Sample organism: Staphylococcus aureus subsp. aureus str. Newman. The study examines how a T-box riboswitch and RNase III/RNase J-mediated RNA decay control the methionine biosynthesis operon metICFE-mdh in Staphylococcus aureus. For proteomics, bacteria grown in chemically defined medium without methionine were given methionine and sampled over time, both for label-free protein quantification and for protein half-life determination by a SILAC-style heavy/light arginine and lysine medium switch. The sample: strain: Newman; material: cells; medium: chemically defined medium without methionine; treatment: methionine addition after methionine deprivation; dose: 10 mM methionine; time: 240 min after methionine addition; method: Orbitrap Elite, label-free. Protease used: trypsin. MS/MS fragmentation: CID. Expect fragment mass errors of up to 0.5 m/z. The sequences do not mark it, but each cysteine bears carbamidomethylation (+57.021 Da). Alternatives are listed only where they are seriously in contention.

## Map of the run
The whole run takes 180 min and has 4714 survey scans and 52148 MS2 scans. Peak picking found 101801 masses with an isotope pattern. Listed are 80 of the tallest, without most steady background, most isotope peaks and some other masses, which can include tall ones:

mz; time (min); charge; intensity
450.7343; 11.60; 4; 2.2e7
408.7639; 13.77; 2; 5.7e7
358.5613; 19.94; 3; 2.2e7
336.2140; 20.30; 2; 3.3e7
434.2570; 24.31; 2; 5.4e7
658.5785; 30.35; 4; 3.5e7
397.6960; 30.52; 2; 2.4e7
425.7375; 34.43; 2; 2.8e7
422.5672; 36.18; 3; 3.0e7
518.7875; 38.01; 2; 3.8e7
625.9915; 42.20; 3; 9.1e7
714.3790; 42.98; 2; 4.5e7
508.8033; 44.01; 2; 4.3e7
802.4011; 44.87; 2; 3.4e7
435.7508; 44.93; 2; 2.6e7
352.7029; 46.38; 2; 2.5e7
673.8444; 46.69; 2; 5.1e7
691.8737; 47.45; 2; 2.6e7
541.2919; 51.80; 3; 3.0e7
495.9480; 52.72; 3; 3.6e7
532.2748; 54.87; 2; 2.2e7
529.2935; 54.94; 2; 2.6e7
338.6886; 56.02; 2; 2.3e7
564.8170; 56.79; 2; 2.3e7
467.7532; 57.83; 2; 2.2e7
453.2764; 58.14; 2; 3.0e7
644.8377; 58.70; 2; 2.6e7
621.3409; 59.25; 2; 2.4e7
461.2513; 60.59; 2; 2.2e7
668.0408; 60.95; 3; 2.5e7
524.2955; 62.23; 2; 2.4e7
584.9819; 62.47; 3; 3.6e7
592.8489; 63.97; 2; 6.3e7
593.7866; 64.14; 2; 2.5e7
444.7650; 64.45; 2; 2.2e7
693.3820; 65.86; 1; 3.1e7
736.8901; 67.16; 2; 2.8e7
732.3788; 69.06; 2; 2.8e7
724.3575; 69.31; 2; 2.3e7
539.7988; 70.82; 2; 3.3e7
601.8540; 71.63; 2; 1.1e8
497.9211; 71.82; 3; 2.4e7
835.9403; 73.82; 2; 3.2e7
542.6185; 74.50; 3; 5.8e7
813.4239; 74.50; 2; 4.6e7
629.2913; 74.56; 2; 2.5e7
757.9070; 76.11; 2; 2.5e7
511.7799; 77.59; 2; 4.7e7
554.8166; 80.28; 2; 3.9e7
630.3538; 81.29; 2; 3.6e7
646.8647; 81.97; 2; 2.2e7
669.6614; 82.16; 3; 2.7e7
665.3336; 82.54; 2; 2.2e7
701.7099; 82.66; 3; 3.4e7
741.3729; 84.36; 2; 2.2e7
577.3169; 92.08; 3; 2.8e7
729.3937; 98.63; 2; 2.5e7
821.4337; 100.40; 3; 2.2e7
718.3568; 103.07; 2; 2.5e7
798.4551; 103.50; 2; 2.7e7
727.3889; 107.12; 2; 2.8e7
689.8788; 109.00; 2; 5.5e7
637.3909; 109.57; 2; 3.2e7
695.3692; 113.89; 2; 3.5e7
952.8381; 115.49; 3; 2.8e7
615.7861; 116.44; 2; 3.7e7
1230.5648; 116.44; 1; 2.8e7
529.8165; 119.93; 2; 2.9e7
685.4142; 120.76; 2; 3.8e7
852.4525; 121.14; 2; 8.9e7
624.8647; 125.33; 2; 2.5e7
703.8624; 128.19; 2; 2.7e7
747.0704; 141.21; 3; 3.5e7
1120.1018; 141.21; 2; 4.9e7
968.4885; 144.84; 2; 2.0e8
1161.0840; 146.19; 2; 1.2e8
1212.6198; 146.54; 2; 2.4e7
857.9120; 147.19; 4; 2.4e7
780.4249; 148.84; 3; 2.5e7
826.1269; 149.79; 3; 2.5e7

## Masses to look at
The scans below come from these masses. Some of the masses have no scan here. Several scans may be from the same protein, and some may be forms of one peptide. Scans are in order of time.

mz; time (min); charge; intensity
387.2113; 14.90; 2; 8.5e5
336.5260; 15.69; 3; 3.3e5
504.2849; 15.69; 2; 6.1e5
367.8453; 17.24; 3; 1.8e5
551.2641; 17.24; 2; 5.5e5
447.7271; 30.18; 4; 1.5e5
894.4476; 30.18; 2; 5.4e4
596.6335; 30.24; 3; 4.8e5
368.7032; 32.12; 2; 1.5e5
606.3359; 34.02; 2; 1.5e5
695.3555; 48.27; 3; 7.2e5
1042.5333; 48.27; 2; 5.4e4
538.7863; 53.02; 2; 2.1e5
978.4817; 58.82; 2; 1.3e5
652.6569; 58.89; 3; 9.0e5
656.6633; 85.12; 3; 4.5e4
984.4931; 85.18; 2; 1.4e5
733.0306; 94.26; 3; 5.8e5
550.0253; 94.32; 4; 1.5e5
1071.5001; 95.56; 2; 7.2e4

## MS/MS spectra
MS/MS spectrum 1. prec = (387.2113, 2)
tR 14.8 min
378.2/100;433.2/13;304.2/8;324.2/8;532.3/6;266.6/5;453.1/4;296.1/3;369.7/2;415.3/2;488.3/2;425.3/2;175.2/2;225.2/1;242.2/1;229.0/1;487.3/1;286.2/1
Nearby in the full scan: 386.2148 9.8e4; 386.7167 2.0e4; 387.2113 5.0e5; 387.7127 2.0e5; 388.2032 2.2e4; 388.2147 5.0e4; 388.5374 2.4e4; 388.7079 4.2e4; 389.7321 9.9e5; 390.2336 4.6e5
Top hit: GAVLEER
Probability correct: 75%
Competing matches: GALVEER, probability 20%
Two adjacent residues could be the other way round.
From: Uncharacterized protein (QU38_00910, A0AA40MJH0), if the peptide is right
Peaks accounted for (top candidate):
304.2 → y2
324.2 → b4-NH3
378.2 → precursor-H2O++
433.2 → y3

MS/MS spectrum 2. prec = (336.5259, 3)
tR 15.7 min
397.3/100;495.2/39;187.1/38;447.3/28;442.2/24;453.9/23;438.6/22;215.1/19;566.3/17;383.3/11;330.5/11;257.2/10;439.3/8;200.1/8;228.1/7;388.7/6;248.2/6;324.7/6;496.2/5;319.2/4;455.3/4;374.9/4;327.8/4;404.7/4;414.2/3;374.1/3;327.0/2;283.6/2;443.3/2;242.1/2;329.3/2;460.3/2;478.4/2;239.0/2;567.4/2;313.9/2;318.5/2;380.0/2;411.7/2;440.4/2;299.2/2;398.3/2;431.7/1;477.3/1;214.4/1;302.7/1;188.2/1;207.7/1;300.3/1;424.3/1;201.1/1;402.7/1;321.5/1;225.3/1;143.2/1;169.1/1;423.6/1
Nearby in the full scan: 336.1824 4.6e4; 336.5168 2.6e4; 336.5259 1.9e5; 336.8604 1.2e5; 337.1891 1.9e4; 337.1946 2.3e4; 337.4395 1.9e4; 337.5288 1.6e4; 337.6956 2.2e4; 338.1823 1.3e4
Top hit: TLNIAPNHK
Probability correct: 99%
Competing matches: none
From: Putative lipid kinase NWMN_0695 (NWMN_0695, A6QF35) (or a close relative)
Peaks accounted for:
187.1 → a2
215.1 → b2
257.2 → b5++
283.6 → y5++
329.3 → b3
330.5 → precursor-H2O+++
397.3 → y7++
442.2 → b4
443.3 → b4 M+1
453.9 → y8++
495.2 → y4
496.2 → y4 M+1
566.3 → y5
567.4 → y5 M+1

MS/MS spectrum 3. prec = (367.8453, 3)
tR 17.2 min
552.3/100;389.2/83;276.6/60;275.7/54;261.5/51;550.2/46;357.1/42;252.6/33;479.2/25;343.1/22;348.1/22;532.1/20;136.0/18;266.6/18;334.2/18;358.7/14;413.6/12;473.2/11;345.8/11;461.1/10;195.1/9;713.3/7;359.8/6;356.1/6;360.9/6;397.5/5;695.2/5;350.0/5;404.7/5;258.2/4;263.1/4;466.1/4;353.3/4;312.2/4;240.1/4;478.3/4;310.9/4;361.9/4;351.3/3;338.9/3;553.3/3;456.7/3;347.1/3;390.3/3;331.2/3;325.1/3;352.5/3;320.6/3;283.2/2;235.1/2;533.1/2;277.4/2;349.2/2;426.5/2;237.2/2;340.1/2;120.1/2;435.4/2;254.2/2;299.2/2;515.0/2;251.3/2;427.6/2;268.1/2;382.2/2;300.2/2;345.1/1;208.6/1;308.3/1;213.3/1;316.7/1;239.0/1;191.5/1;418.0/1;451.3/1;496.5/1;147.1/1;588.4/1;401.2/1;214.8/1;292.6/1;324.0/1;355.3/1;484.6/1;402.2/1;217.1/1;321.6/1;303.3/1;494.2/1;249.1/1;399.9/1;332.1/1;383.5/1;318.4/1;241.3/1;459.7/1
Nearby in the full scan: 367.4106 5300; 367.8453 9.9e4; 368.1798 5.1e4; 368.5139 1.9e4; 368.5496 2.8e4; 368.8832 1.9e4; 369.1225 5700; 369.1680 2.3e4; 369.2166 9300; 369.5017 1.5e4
Top hit: EHDPAYIEK
Probability correct: 99%
Competing matches: none
From: Uncharacterized protein (NWMN_0651, A0A0H3K7G8)
Peaks accounted for:
136.0 → Imm-Y
195.1 → y3++
240.1 → b4++
266.6 → b5-H2O++
275.7 → b5++
276.6 → y4++
312.2 → y5++
348.1 → b6-H2O++
357.1 → b6++
389.2 → y3
390.3 → y3 M+1
413.6 → b7++
461.1 → b4-H2O
479.2 → b4
532.1 → b5-H2O
533.1 → b5-H2O M+1
550.2 → b5
552.3 → y4
553.3 → y4 M+1
695.2 → b6-H2O
713.3 → b6

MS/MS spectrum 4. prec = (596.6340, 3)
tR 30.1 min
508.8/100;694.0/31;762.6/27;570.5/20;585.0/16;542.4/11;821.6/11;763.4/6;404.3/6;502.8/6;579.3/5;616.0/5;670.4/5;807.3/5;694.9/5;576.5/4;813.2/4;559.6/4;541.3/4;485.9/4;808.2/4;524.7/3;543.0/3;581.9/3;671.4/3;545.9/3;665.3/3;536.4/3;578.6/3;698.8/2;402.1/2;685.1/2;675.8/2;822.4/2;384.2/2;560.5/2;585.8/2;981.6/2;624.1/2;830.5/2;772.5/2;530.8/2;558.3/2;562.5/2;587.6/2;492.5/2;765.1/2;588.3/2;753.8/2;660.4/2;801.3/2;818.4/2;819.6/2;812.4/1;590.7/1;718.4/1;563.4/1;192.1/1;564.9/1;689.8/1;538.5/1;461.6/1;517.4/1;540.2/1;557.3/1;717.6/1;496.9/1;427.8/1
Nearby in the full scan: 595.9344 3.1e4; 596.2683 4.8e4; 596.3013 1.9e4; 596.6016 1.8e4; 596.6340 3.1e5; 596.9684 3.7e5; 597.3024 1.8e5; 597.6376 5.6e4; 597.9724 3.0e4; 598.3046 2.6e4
Top hit: YTHGVLFYHEHSGLK
Probability correct: 99%
Competing matches: none
From: Putative lipid kinase NWMN_0695 (NWMN_0695, A6QF35) (or a close relative)
Peaks accounted for:
384.2 → b3-H2O
402.1 → b3
485.9 → y8++
508.8 → y13+++
541.3 → y5
542.4 → y14+++
665.3 → y11++
670.4 → y6
694.0 → y12++
762.6 → y13++
807.3 → y7
821.6 → b14++

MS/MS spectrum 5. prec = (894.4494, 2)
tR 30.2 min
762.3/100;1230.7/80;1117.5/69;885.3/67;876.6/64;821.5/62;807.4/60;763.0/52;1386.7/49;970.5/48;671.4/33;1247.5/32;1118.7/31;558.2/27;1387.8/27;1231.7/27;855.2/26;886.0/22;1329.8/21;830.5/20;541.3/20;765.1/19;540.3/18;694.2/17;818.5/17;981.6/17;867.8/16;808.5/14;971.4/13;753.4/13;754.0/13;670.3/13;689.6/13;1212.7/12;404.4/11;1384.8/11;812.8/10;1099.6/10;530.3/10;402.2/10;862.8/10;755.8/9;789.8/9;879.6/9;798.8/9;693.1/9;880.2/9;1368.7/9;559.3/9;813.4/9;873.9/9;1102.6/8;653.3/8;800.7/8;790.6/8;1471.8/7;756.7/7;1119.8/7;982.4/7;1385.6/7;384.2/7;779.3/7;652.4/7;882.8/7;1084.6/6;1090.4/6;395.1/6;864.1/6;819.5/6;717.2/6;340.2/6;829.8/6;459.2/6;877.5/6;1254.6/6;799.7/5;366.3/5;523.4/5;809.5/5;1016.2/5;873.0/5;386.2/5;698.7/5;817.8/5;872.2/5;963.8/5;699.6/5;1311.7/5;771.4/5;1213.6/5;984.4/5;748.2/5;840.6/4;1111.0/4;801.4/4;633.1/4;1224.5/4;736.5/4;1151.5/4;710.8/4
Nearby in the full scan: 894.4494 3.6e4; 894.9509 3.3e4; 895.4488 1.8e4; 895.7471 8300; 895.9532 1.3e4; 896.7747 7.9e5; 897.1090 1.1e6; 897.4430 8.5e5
Same neutral mass as scan 4, at another charge and at about the same time. Shared peaks include that scan's b3, b14++, y5, y6, y7, y12++ and y13++.
Top hit: YTHGVLFYHEHSGLK
Probability correct: 99%
Competing matches: none
From: Putative lipid kinase NWMN_0695 (NWMN_0695, A6QF35) (or a close relative)
Peaks accounted for:
384.2 → b3-H2O
386.2 → y4-H2O
402.2 → b3
404.4 → y4 or y7++
459.2 → b4
523.4 → y5-H2O
530.3 → a5
540.3 → b5-H2O
541.3 → y5
558.2 → b5
559.3 → b5 M+1
652.4 → y6-H2O
670.3 → y6
671.4 → b6
694.2 → y12++
762.3 → y13++
765.1 → b13++
807.4 → y7
808.5 → y7 M+1
818.5 → b7
819.5 → b7 M+1
821.5 → b14++
885.3 → precursor-H2O++
970.5 → y8
971.4 → y8 M+1
981.6 → b8
982.4 → b8 M+1
1099.6 → y9-H2O
1117.5 → y9
1118.7 → y9 M+1
1212.7 → y10-H2O
1230.7 → y10
1231.7 → y10 M+1
1247.5 → b10
1311.7 → y11-H2O
1329.8 → y11
1368.7 → y12-H2O
1384.8 → b11
1386.7 → y12
1387.8 → y12 M+1
1471.8 → b12

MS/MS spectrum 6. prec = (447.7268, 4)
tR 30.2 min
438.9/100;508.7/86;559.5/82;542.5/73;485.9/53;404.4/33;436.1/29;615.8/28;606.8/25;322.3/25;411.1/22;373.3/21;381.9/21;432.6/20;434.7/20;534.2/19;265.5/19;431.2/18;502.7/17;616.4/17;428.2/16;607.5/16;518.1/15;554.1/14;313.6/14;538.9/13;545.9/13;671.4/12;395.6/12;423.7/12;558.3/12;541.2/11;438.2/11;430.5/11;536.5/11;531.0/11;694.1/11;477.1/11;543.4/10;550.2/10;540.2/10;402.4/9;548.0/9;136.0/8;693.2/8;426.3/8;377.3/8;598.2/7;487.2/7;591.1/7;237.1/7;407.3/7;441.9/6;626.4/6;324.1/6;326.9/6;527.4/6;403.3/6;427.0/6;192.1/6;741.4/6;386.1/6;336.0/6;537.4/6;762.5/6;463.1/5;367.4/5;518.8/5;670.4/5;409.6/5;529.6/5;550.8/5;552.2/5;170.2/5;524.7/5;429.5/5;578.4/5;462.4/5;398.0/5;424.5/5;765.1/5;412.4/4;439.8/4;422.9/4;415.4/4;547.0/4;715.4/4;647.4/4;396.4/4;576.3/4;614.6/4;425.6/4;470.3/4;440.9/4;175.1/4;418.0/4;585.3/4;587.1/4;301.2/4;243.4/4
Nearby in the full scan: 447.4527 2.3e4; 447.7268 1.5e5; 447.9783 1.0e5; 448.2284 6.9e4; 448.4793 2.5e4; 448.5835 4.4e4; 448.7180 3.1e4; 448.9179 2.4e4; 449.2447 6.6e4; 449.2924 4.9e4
Same neutral mass as scan 4, in a different charge state and at about the same time. The peaks in common include that scan's y5, y6, y8++, y12++, y13+++ and y14+++.
Top hit: YTHGVLFYHEHSGLK
Probability correct: 99%
Competing matches: none
From: Putative lipid kinase NWMN_0695 (NWMN_0695, A6QF35) (or a close relative)
Peaks accounted for:
136.0 → Imm-Y
237.1 → a2
404.4 → y4 or y7++
485.9 → y8++
508.7 → y13+++
540.2 → b5-H2O
541.2 → y5
542.5 → y14+++
558.3 → b5
559.5 → y9++
670.4 → y6
671.4 → b6
694.1 → y12++

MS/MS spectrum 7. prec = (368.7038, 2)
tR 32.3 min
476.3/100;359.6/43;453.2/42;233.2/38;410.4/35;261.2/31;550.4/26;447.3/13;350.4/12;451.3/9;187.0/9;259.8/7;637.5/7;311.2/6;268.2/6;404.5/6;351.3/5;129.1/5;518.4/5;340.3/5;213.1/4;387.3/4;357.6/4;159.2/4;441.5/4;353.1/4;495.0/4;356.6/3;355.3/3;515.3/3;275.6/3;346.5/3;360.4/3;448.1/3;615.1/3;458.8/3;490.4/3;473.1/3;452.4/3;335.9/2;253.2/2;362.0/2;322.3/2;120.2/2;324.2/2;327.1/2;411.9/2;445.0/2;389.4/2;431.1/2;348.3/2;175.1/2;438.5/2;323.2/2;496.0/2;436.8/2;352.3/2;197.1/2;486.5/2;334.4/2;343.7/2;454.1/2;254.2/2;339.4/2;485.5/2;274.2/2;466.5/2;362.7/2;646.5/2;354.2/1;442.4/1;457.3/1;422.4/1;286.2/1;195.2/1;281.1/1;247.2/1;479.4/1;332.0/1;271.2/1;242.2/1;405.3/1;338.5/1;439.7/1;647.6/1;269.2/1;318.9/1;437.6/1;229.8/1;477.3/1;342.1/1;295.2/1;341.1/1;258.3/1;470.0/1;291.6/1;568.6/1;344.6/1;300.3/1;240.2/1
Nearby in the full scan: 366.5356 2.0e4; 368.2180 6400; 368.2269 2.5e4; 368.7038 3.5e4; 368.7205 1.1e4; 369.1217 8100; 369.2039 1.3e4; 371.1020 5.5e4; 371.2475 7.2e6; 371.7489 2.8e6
Top hit: LFNTGGK
Probability correct: 65%
Competing matches: none
From: Uncharacterized protein (G0X02_03765, A0A6G4IS63), if the peptide is right
Peaks accounted for:
120.2 → Imm-F
129.1 → y1-H2O
187.0 → y2-NH3
233.2 → a2
261.2 → y3 or b2
359.6 → precursor-H2O++
476.3 → y5 or b4
515.3 → b5-H2O

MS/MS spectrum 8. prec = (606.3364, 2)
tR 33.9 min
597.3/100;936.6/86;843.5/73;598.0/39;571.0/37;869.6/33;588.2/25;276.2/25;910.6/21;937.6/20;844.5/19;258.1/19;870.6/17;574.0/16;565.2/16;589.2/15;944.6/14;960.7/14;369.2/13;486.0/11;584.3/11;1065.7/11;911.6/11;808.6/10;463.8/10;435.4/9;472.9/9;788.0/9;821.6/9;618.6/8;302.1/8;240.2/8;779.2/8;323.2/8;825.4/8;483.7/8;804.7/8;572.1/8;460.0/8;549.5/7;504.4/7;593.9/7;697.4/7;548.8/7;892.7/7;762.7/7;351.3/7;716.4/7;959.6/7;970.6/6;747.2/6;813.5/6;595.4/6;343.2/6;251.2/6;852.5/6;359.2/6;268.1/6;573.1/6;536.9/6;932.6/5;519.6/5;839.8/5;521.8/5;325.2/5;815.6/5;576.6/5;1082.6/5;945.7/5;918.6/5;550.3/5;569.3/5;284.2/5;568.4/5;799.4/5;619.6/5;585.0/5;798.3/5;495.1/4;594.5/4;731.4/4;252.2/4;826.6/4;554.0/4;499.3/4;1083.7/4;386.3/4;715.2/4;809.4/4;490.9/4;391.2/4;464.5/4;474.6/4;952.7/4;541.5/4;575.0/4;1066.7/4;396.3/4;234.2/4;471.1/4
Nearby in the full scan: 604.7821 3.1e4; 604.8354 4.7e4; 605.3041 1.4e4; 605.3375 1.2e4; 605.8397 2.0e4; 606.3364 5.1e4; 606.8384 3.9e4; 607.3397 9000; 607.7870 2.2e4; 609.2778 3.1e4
Top hit: none found

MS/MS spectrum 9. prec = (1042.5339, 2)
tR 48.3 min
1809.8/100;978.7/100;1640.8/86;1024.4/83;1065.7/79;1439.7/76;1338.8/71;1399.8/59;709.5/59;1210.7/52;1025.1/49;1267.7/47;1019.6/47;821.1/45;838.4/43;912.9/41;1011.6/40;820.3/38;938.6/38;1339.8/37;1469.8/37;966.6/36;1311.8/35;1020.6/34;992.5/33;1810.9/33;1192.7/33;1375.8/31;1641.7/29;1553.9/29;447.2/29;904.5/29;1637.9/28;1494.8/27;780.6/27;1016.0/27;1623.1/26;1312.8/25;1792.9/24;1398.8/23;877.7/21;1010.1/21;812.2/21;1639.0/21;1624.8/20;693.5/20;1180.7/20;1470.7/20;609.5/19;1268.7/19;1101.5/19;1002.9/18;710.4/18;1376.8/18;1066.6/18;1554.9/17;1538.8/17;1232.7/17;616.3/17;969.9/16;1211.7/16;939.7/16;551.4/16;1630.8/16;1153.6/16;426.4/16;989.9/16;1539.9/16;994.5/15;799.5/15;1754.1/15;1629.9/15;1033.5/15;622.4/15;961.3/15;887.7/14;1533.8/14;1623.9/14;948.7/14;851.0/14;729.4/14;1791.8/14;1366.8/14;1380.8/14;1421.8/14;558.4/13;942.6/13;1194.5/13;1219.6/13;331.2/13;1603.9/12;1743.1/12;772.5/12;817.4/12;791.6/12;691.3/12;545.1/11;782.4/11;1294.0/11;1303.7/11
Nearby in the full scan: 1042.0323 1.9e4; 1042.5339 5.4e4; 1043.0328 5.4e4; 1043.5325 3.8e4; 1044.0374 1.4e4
Top hit: TSAAISNTASDVKEYVGDKK
Probability correct: 99%
Competing matches: none
From: Uncharacterized protein (NWMN_0651, A0A0H3K7G8)
Peaks accounted for:
331.2 → b4
447.2 → y4
709.5 → y6
710.4 → y6 M+1
729.4 → b8-NH3
799.5 → b9-H2O
817.4 → b9
821.1 → y15++
838.4 → y7
877.7 → y16++
904.5 → b10
912.9 → y17++
948.7 → y18++
966.6 → y8
1019.6 → b11
1020.6 → b11 M+1
1033.5 → precursor-H2O++
1065.7 → y9
1066.6 → y9 M+1
1101.5 → b12-NH3
1180.7 → y10
1267.7 → y11
1268.7 → y11 M+1
1338.8 → y12
1339.8 → y12 M+1
1375.8 → b14
1376.8 → b14 M+1
1439.7 → y13
1538.8 → b15
1539.9 → b15 M+1
1553.9 → y14
1554.9 → y14 M+1
1637.9 → b16
1639.0 → b16 M+1
1640.8 → y15
1641.7 → y15 M+1
1754.1 → y16
1791.8 → b18-H2O
1792.9 → b18-NH3
1809.8 → b18
1810.9 → b18 M+1

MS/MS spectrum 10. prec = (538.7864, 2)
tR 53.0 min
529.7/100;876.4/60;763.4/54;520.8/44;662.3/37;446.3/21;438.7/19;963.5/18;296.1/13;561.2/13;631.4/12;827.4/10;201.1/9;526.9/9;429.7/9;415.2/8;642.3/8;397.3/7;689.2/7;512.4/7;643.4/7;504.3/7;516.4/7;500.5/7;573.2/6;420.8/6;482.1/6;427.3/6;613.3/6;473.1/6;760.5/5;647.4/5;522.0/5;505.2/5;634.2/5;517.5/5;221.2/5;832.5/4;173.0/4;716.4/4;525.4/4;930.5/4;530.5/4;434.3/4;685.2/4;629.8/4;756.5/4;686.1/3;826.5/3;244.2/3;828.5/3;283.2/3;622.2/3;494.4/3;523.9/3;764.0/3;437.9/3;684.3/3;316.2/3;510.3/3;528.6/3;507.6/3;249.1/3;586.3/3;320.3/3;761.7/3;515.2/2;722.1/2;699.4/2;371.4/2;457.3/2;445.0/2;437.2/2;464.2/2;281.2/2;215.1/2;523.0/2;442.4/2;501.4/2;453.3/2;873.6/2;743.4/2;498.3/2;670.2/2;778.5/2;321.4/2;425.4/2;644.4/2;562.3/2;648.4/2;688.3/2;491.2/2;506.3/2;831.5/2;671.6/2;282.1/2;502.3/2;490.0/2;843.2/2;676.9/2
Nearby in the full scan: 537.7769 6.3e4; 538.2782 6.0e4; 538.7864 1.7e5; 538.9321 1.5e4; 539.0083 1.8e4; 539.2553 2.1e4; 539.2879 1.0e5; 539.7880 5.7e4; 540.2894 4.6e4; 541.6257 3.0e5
Top hit: ISLTTDPAMK
Probability correct: 50%
Competing matches: ISITTDPAMK, probability 50%
The I/L forms fit the peaks equally well.
From: Putative lipid kinase NWMN_0695 (NWMN_0695, A6QF35) (or a close relative)
Peaks accounted for (top candidate):
173.0 → a2
201.1 → b2
296.1 → b3-H2O
397.3 → b4-H2O
415.2 → b4
429.7 → y8-H2O++
438.7 → y8++
446.3 → y4
498.3 → b5-H2O
516.4 → b5
529.7 → precursor-H2O++
561.2 → y5
562.3 → y5 M+1
613.3 → b6-H2O
631.4 → b6
662.3 → y6
763.4 → y7
876.4 → y8
930.5 → b9
963.5 → y9

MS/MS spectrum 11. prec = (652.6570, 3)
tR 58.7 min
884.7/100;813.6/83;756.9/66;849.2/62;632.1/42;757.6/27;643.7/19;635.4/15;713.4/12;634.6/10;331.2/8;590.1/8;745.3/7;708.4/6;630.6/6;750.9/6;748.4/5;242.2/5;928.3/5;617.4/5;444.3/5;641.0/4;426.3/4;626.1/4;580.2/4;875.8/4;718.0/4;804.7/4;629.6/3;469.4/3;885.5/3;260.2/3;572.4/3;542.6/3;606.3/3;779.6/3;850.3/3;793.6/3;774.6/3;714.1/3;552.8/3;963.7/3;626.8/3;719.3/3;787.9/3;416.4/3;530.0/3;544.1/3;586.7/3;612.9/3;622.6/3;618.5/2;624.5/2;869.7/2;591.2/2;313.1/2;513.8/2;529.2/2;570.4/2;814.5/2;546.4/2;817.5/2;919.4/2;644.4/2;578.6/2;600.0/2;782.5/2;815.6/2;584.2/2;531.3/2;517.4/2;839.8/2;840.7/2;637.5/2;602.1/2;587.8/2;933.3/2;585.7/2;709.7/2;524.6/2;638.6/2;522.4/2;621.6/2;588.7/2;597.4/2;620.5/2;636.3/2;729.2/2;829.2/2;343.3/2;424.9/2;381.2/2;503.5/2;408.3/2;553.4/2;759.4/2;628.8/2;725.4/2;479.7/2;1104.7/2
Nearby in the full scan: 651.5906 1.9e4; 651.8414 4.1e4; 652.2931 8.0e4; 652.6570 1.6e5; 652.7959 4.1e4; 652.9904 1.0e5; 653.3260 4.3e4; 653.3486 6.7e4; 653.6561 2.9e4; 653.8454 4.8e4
Against scan 9, the neutral mass is about 128.10 Da lighter. Recurring here: scan 9's b4 and b9. Shifted by that mass, divided by the ion's charge: scan 9's y15++ to 756.9 (y14++ here), y16++ to 813.6 (y15++ here), y17++ to 849.2 (y16++ here), y18++ to 884.7 (y17++ here).
Top hit: TSAAISNTASDVKEYVGDK
Probability correct: 99%
Competing matches: none
From: Uncharacterized protein (NWMN_0651, A0A0H3K7G8)
Peaks accounted for:
242.2 → b3-H2O
260.2 → b3
313.1 → b4-H2O
331.2 → b4
444.3 → b5
570.4 → y10++
590.1 → y17+++
713.4 → y13++
756.9 → y14++
813.6 → y15++
817.5 → b9
849.2 → y16++
884.7 → y17++

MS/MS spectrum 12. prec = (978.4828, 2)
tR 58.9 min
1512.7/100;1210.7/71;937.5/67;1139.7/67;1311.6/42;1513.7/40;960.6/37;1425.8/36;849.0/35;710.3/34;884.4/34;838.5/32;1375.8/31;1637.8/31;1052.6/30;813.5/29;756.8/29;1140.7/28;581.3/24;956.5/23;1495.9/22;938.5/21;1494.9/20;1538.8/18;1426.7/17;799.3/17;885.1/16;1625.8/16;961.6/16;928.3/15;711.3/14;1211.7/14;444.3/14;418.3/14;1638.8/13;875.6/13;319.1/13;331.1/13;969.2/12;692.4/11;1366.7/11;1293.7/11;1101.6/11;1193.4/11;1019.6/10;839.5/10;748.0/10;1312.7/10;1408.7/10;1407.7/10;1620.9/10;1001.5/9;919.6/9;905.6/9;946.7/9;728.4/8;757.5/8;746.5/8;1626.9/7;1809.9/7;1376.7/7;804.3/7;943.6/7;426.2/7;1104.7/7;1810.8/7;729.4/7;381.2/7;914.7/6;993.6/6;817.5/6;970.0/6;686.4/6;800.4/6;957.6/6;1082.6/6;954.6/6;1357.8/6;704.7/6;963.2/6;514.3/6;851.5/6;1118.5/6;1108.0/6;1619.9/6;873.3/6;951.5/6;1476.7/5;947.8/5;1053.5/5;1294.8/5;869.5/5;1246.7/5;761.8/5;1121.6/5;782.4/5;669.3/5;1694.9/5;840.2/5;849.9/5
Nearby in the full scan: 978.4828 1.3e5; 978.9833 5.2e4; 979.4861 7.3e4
The same neutral mass as scan 11, at another charge and at about the same time. Shared peaks include that scan's b4, b5, b9, y14++, y15++, y16++ and y17++.
Top hit: TSAAISNTASDVKEYVGDK
Probability correct: 99%
Competing matches: none
From: Uncharacterized protein (NWMN_0651, A0A0H3K7G8)
Peaks accounted for:
331.1 → b4
418.3 → y4
426.2 → b5-H2O
444.3 → b5
514.3 → b6-NH3
581.3 → y5
692.4 → y6-H2O
710.3 → y6
711.3 → y6 M+1
728.4 → b8-H2O
746.5 → b8
748.0 → y14-H2O++
756.8 → y14++
813.5 → y15++
817.5 → b9
838.5 → y7
839.5 → y7 M+1
849.0 → y16++
875.6 → y17-H2O++
884.4 → y17++
905.6 → b18++
919.6 → y8-H2O
928.3 → y18++
937.5 → y8
938.5 → y8 M+1
1001.5 → b11-H2O
1019.6 → b11
1052.6 → y9
1053.5 → y9 M+1
1101.6 → b12-NH3
1118.5 → b12
1121.6 → y10-H2O
1139.7 → y10
1140.7 → y10 M+1
1210.7 → y11
1211.7 → y11 M+1
1246.7 → b13
1293.7 → y12-H2O
1311.6 → y12
1312.7 → y12 M+1
1357.8 → b14-H2O
1375.8 → b14
1376.7 → b14 M+1
1407.7 → y13-H2O
1408.7 → y13-NH3
1425.8 → y13
1426.7 → y13 M+1
1495.9 → y14-NH3
1512.7 → y14
1513.7 → y14 M+1
1538.8 → b15
1619.9 → b16-H2O
1620.9 → b16-NH3
1625.8 → y15
1626.9 → y15 M+1
1637.8 → b16
1638.8 → b16 M+1
1694.9 → b17
1809.9 → b18
1810.8 → b18 M+1

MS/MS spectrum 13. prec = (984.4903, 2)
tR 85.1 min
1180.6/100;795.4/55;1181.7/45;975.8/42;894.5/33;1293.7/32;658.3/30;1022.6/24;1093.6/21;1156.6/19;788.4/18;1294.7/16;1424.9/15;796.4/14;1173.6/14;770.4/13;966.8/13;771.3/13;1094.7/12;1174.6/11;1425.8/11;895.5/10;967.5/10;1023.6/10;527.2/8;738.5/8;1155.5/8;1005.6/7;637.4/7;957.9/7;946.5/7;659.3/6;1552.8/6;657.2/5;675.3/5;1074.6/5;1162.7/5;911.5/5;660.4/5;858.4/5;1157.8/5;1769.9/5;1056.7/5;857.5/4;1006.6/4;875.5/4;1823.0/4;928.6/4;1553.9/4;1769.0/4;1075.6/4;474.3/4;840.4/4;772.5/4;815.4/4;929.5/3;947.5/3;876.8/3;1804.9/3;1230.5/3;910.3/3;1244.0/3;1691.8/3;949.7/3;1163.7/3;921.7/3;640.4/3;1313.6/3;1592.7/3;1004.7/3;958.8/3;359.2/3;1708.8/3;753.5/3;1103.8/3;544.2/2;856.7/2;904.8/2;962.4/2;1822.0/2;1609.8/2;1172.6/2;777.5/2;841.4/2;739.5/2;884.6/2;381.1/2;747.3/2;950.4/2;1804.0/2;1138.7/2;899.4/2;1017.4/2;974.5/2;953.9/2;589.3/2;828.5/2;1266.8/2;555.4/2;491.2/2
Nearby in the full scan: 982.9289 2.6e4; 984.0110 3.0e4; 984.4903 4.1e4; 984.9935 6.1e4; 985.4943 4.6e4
Top hit: QASEQMISAQVGTYDVIK
Probability correct: 99%
Competing matches: none
From: Putative lipid kinase NWMN_0695 (NWMN_0695, A6QF35) (or a close relative)
Peaks accounted for:
359.2 → y3
474.3 → y4
527.2 → b5-NH3
637.4 → y5
658.3 → b6-NH3
659.3 → b6-NH3 M+1
675.3 → b6
738.5 → y6
739.5 → y6 M+1
770.4 → b7-H2O
788.4 → b7
795.4 → y7
796.4 → y7 M+1
857.5 → b8-H2O
858.4 → b8-NH3
875.5 → b8
894.5 → y8
895.5 → y8 M+1
946.5 → b9
947.5 → b9 M+1
975.8 → precursor-H2O++
1005.6 → y9-NH3
1006.6 → y9-NH3 M+1
1022.6 → y9
1023.6 → y9 M+1
1074.6 → b10
1093.6 → y10
1094.7 → y10 M+1
1155.5 → b11-H2O
1156.6 → b11-NH3
1157.8 → b11-NH3 M+1
1162.7 → y11-H2O
1173.6 → b11
1174.6 → b11 M+1
1180.6 → y11
1181.7 → y11 M+1
1230.5 → b12
1293.7 → y12
1294.7 → y12 M+1
1313.6 → b13-H2O
1424.9 → y13
1425.8 → y13 M+1
1552.8 → y14
1553.9 → y14 M+1
1592.7 → b15-NH3
1609.8 → b15
1691.8 → b16-NH3
1708.8 → b16
1769.0 → y16
1769.9 → y16 M+1
1804.9 → b17-NH3
1823.0 → y17-NH3

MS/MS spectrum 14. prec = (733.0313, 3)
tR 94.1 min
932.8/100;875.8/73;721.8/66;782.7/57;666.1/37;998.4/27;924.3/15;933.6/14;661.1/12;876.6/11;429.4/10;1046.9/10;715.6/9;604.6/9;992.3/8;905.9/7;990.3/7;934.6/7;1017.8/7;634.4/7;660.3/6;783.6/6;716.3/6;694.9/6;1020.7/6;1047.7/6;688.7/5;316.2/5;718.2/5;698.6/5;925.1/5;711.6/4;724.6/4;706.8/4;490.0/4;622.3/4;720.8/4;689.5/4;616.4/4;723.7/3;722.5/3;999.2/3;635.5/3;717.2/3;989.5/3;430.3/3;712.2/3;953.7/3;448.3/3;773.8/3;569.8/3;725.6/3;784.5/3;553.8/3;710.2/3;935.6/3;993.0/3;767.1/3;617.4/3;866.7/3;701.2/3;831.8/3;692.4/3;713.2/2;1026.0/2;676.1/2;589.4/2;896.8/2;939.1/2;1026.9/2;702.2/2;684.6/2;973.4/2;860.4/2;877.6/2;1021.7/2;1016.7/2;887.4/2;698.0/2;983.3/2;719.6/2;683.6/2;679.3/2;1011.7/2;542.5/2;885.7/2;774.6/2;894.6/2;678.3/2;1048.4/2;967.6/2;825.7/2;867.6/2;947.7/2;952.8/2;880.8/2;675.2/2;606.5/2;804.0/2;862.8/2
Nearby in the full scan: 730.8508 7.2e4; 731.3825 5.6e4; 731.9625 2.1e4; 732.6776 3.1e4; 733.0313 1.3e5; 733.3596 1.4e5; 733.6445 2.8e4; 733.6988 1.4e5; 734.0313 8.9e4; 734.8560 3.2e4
Top hit: DSMNWNEITQGIEHIPGKK
Probability correct: 99%
Competing matches: none
From: Putative lipid kinase NWMN_0695 (NWMN_0695, A6QF35) (or a close relative)
Peaks accounted for:
429.4 → y4
430.3 → y4 M+1
448.3 → b4
542.5 → y5
604.6 → y11++
634.4 → b5
635.5 → b5 M+1
661.1 → y12++
666.1 → y17+++
782.7 → y14++
875.8 → y15++
932.8 → y16++
998.4 → y17++

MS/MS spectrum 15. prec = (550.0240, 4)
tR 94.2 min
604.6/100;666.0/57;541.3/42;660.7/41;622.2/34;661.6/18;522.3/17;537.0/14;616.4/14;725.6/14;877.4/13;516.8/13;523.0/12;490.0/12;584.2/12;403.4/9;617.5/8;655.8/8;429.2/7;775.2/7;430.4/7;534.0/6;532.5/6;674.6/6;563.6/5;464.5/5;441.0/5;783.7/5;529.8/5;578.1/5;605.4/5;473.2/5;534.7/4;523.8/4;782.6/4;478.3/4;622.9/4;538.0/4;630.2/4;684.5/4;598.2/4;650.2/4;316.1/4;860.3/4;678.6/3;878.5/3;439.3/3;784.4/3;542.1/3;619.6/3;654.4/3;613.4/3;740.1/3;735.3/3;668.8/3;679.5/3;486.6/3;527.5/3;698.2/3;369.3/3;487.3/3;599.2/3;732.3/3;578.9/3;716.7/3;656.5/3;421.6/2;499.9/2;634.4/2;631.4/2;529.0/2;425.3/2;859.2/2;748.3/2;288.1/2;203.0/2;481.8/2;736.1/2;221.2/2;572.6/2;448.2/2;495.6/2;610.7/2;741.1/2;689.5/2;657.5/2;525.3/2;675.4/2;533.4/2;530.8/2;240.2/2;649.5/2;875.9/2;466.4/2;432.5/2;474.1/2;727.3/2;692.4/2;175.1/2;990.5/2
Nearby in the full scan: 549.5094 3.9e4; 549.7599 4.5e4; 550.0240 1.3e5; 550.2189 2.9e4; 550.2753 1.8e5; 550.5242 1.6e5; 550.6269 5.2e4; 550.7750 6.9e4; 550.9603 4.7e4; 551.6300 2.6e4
The same neutral mass as scan 14, at another charge and at about the same time. Recurring here: scan 14's b4, y4, y11++, y12++ and y17+++.
Top hit: DSMNWNEITQGIEHIPGKK
Probability correct: 99%
Competing matches: none
From: Putative lipid kinase NWMN_0695 (NWMN_0695, A6QF35) (or a close relative)
Peaks accounted for:
203.0 → b2
403.4 → y11+++
429.2 → y4
448.2 → b4
490.0 → y9++
522.3 → y14+++
584.2 → y15+++
604.6 → y11++
622.2 → y16+++
660.7 → y12++
666.0 → y17+++
725.6 → y13++
748.3 → b6
877.4 → b7
878.5 → b7 M+1

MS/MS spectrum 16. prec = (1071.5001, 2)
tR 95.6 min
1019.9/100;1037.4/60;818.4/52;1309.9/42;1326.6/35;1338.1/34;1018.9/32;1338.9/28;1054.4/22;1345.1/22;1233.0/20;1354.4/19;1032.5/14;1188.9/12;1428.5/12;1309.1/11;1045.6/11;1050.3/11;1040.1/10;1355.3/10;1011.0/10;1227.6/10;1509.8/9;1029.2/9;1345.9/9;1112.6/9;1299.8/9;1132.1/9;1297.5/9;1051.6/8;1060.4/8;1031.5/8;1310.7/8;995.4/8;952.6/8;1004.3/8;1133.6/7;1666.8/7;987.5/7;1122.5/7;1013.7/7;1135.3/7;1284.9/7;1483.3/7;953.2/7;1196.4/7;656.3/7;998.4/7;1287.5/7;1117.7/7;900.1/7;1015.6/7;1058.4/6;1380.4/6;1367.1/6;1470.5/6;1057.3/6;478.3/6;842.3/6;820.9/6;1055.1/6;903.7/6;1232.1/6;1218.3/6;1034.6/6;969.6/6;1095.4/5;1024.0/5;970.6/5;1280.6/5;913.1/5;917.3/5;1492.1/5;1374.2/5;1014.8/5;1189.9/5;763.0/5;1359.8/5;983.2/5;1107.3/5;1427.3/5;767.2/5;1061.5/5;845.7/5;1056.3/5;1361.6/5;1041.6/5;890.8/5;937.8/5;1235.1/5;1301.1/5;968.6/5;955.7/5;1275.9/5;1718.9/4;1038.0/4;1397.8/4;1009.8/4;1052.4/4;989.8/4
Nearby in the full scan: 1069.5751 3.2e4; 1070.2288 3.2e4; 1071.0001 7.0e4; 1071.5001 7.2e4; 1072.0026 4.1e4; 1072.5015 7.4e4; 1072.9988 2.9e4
Top hit: none found

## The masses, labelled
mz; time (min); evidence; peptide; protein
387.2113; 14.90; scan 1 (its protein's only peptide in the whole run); GAVLEER (uncertain); Uncharacterized protein (A0AA40MJH0), if the peptide is right (rests on one peptide)
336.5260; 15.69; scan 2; TLNIAPNHK; NWMN_0695 (or a close relative)
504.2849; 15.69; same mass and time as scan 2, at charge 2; TLNIAPNHK; NWMN_0695 (or a close relative)
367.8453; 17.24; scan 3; EHDPAYIEK; Uncharacterized protein (A0A0H3K7G8)
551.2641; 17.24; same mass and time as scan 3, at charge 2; EHDPAYIEK; Uncharacterized protein (A0A0H3K7G8)
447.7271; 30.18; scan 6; YTHGVLFYHEHSGLK; NWMN_0695 (or a close relative)
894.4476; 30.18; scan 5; YTHGVLFYHEHSGLK; NWMN_0695 (or a close relative)
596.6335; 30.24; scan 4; YTHGVLFYHEHSGLK; NWMN_0695 (or a close relative)
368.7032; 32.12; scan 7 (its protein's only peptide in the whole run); LFNTGGK (uncertain); Uncharacterized protein (A0A6G4IS63), if the peptide is right (rests on one peptide)
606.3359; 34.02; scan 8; no label; -
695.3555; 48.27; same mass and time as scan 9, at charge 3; TSAAISNTASDVKEYVGDKK; Uncharacterized protein (A0A0H3K7G8)
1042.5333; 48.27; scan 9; TSAAISNTASDVKEYVGDKK; Uncharacterized protein (A0A0H3K7G8)
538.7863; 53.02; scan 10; ISLTTDPAMK (I or L uncertain); NWMN_0695 (or a close relative)
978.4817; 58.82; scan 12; TSAAISNTASDVKEYVGDK; Uncharacterized protein (A0A0H3K7G8)
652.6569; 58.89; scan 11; TSAAISNTASDVKEYVGDK; Uncharacterized protein (A0A0H3K7G8)
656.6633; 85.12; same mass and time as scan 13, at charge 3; QASEQMISAQVGTYDVIK; NWMN_0695 (or a close relative)
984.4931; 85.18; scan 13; QASEQMISAQVGTYDVIK; NWMN_0695 (or a close relative)
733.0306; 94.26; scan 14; DSMNWNEITQGIEHIPGKK; NWMN_0695 (or a close relative)
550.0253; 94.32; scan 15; DSMNWNEITQGIEHIPGKK; NWMN_0695 (or a close relative)
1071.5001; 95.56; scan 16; no label; -

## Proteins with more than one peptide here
- Scans 2, 4, 5, 6, 10, 13, 14 and 15: 5 peptides of Putative lipid kinase NWMN_0695 (NWMN_0695, A6QF35). These scans cover residues 5-19, 108-134 and 247-275 of its 305 residues. Each could also come from a close relative.
- Scans 3, 9, 11 and 12: 3 peptides of Uncharacterized protein (NWMN_0651, A0A0H3K7G8). These scans cover residues 48-67 and 82-90 of its 227 residues.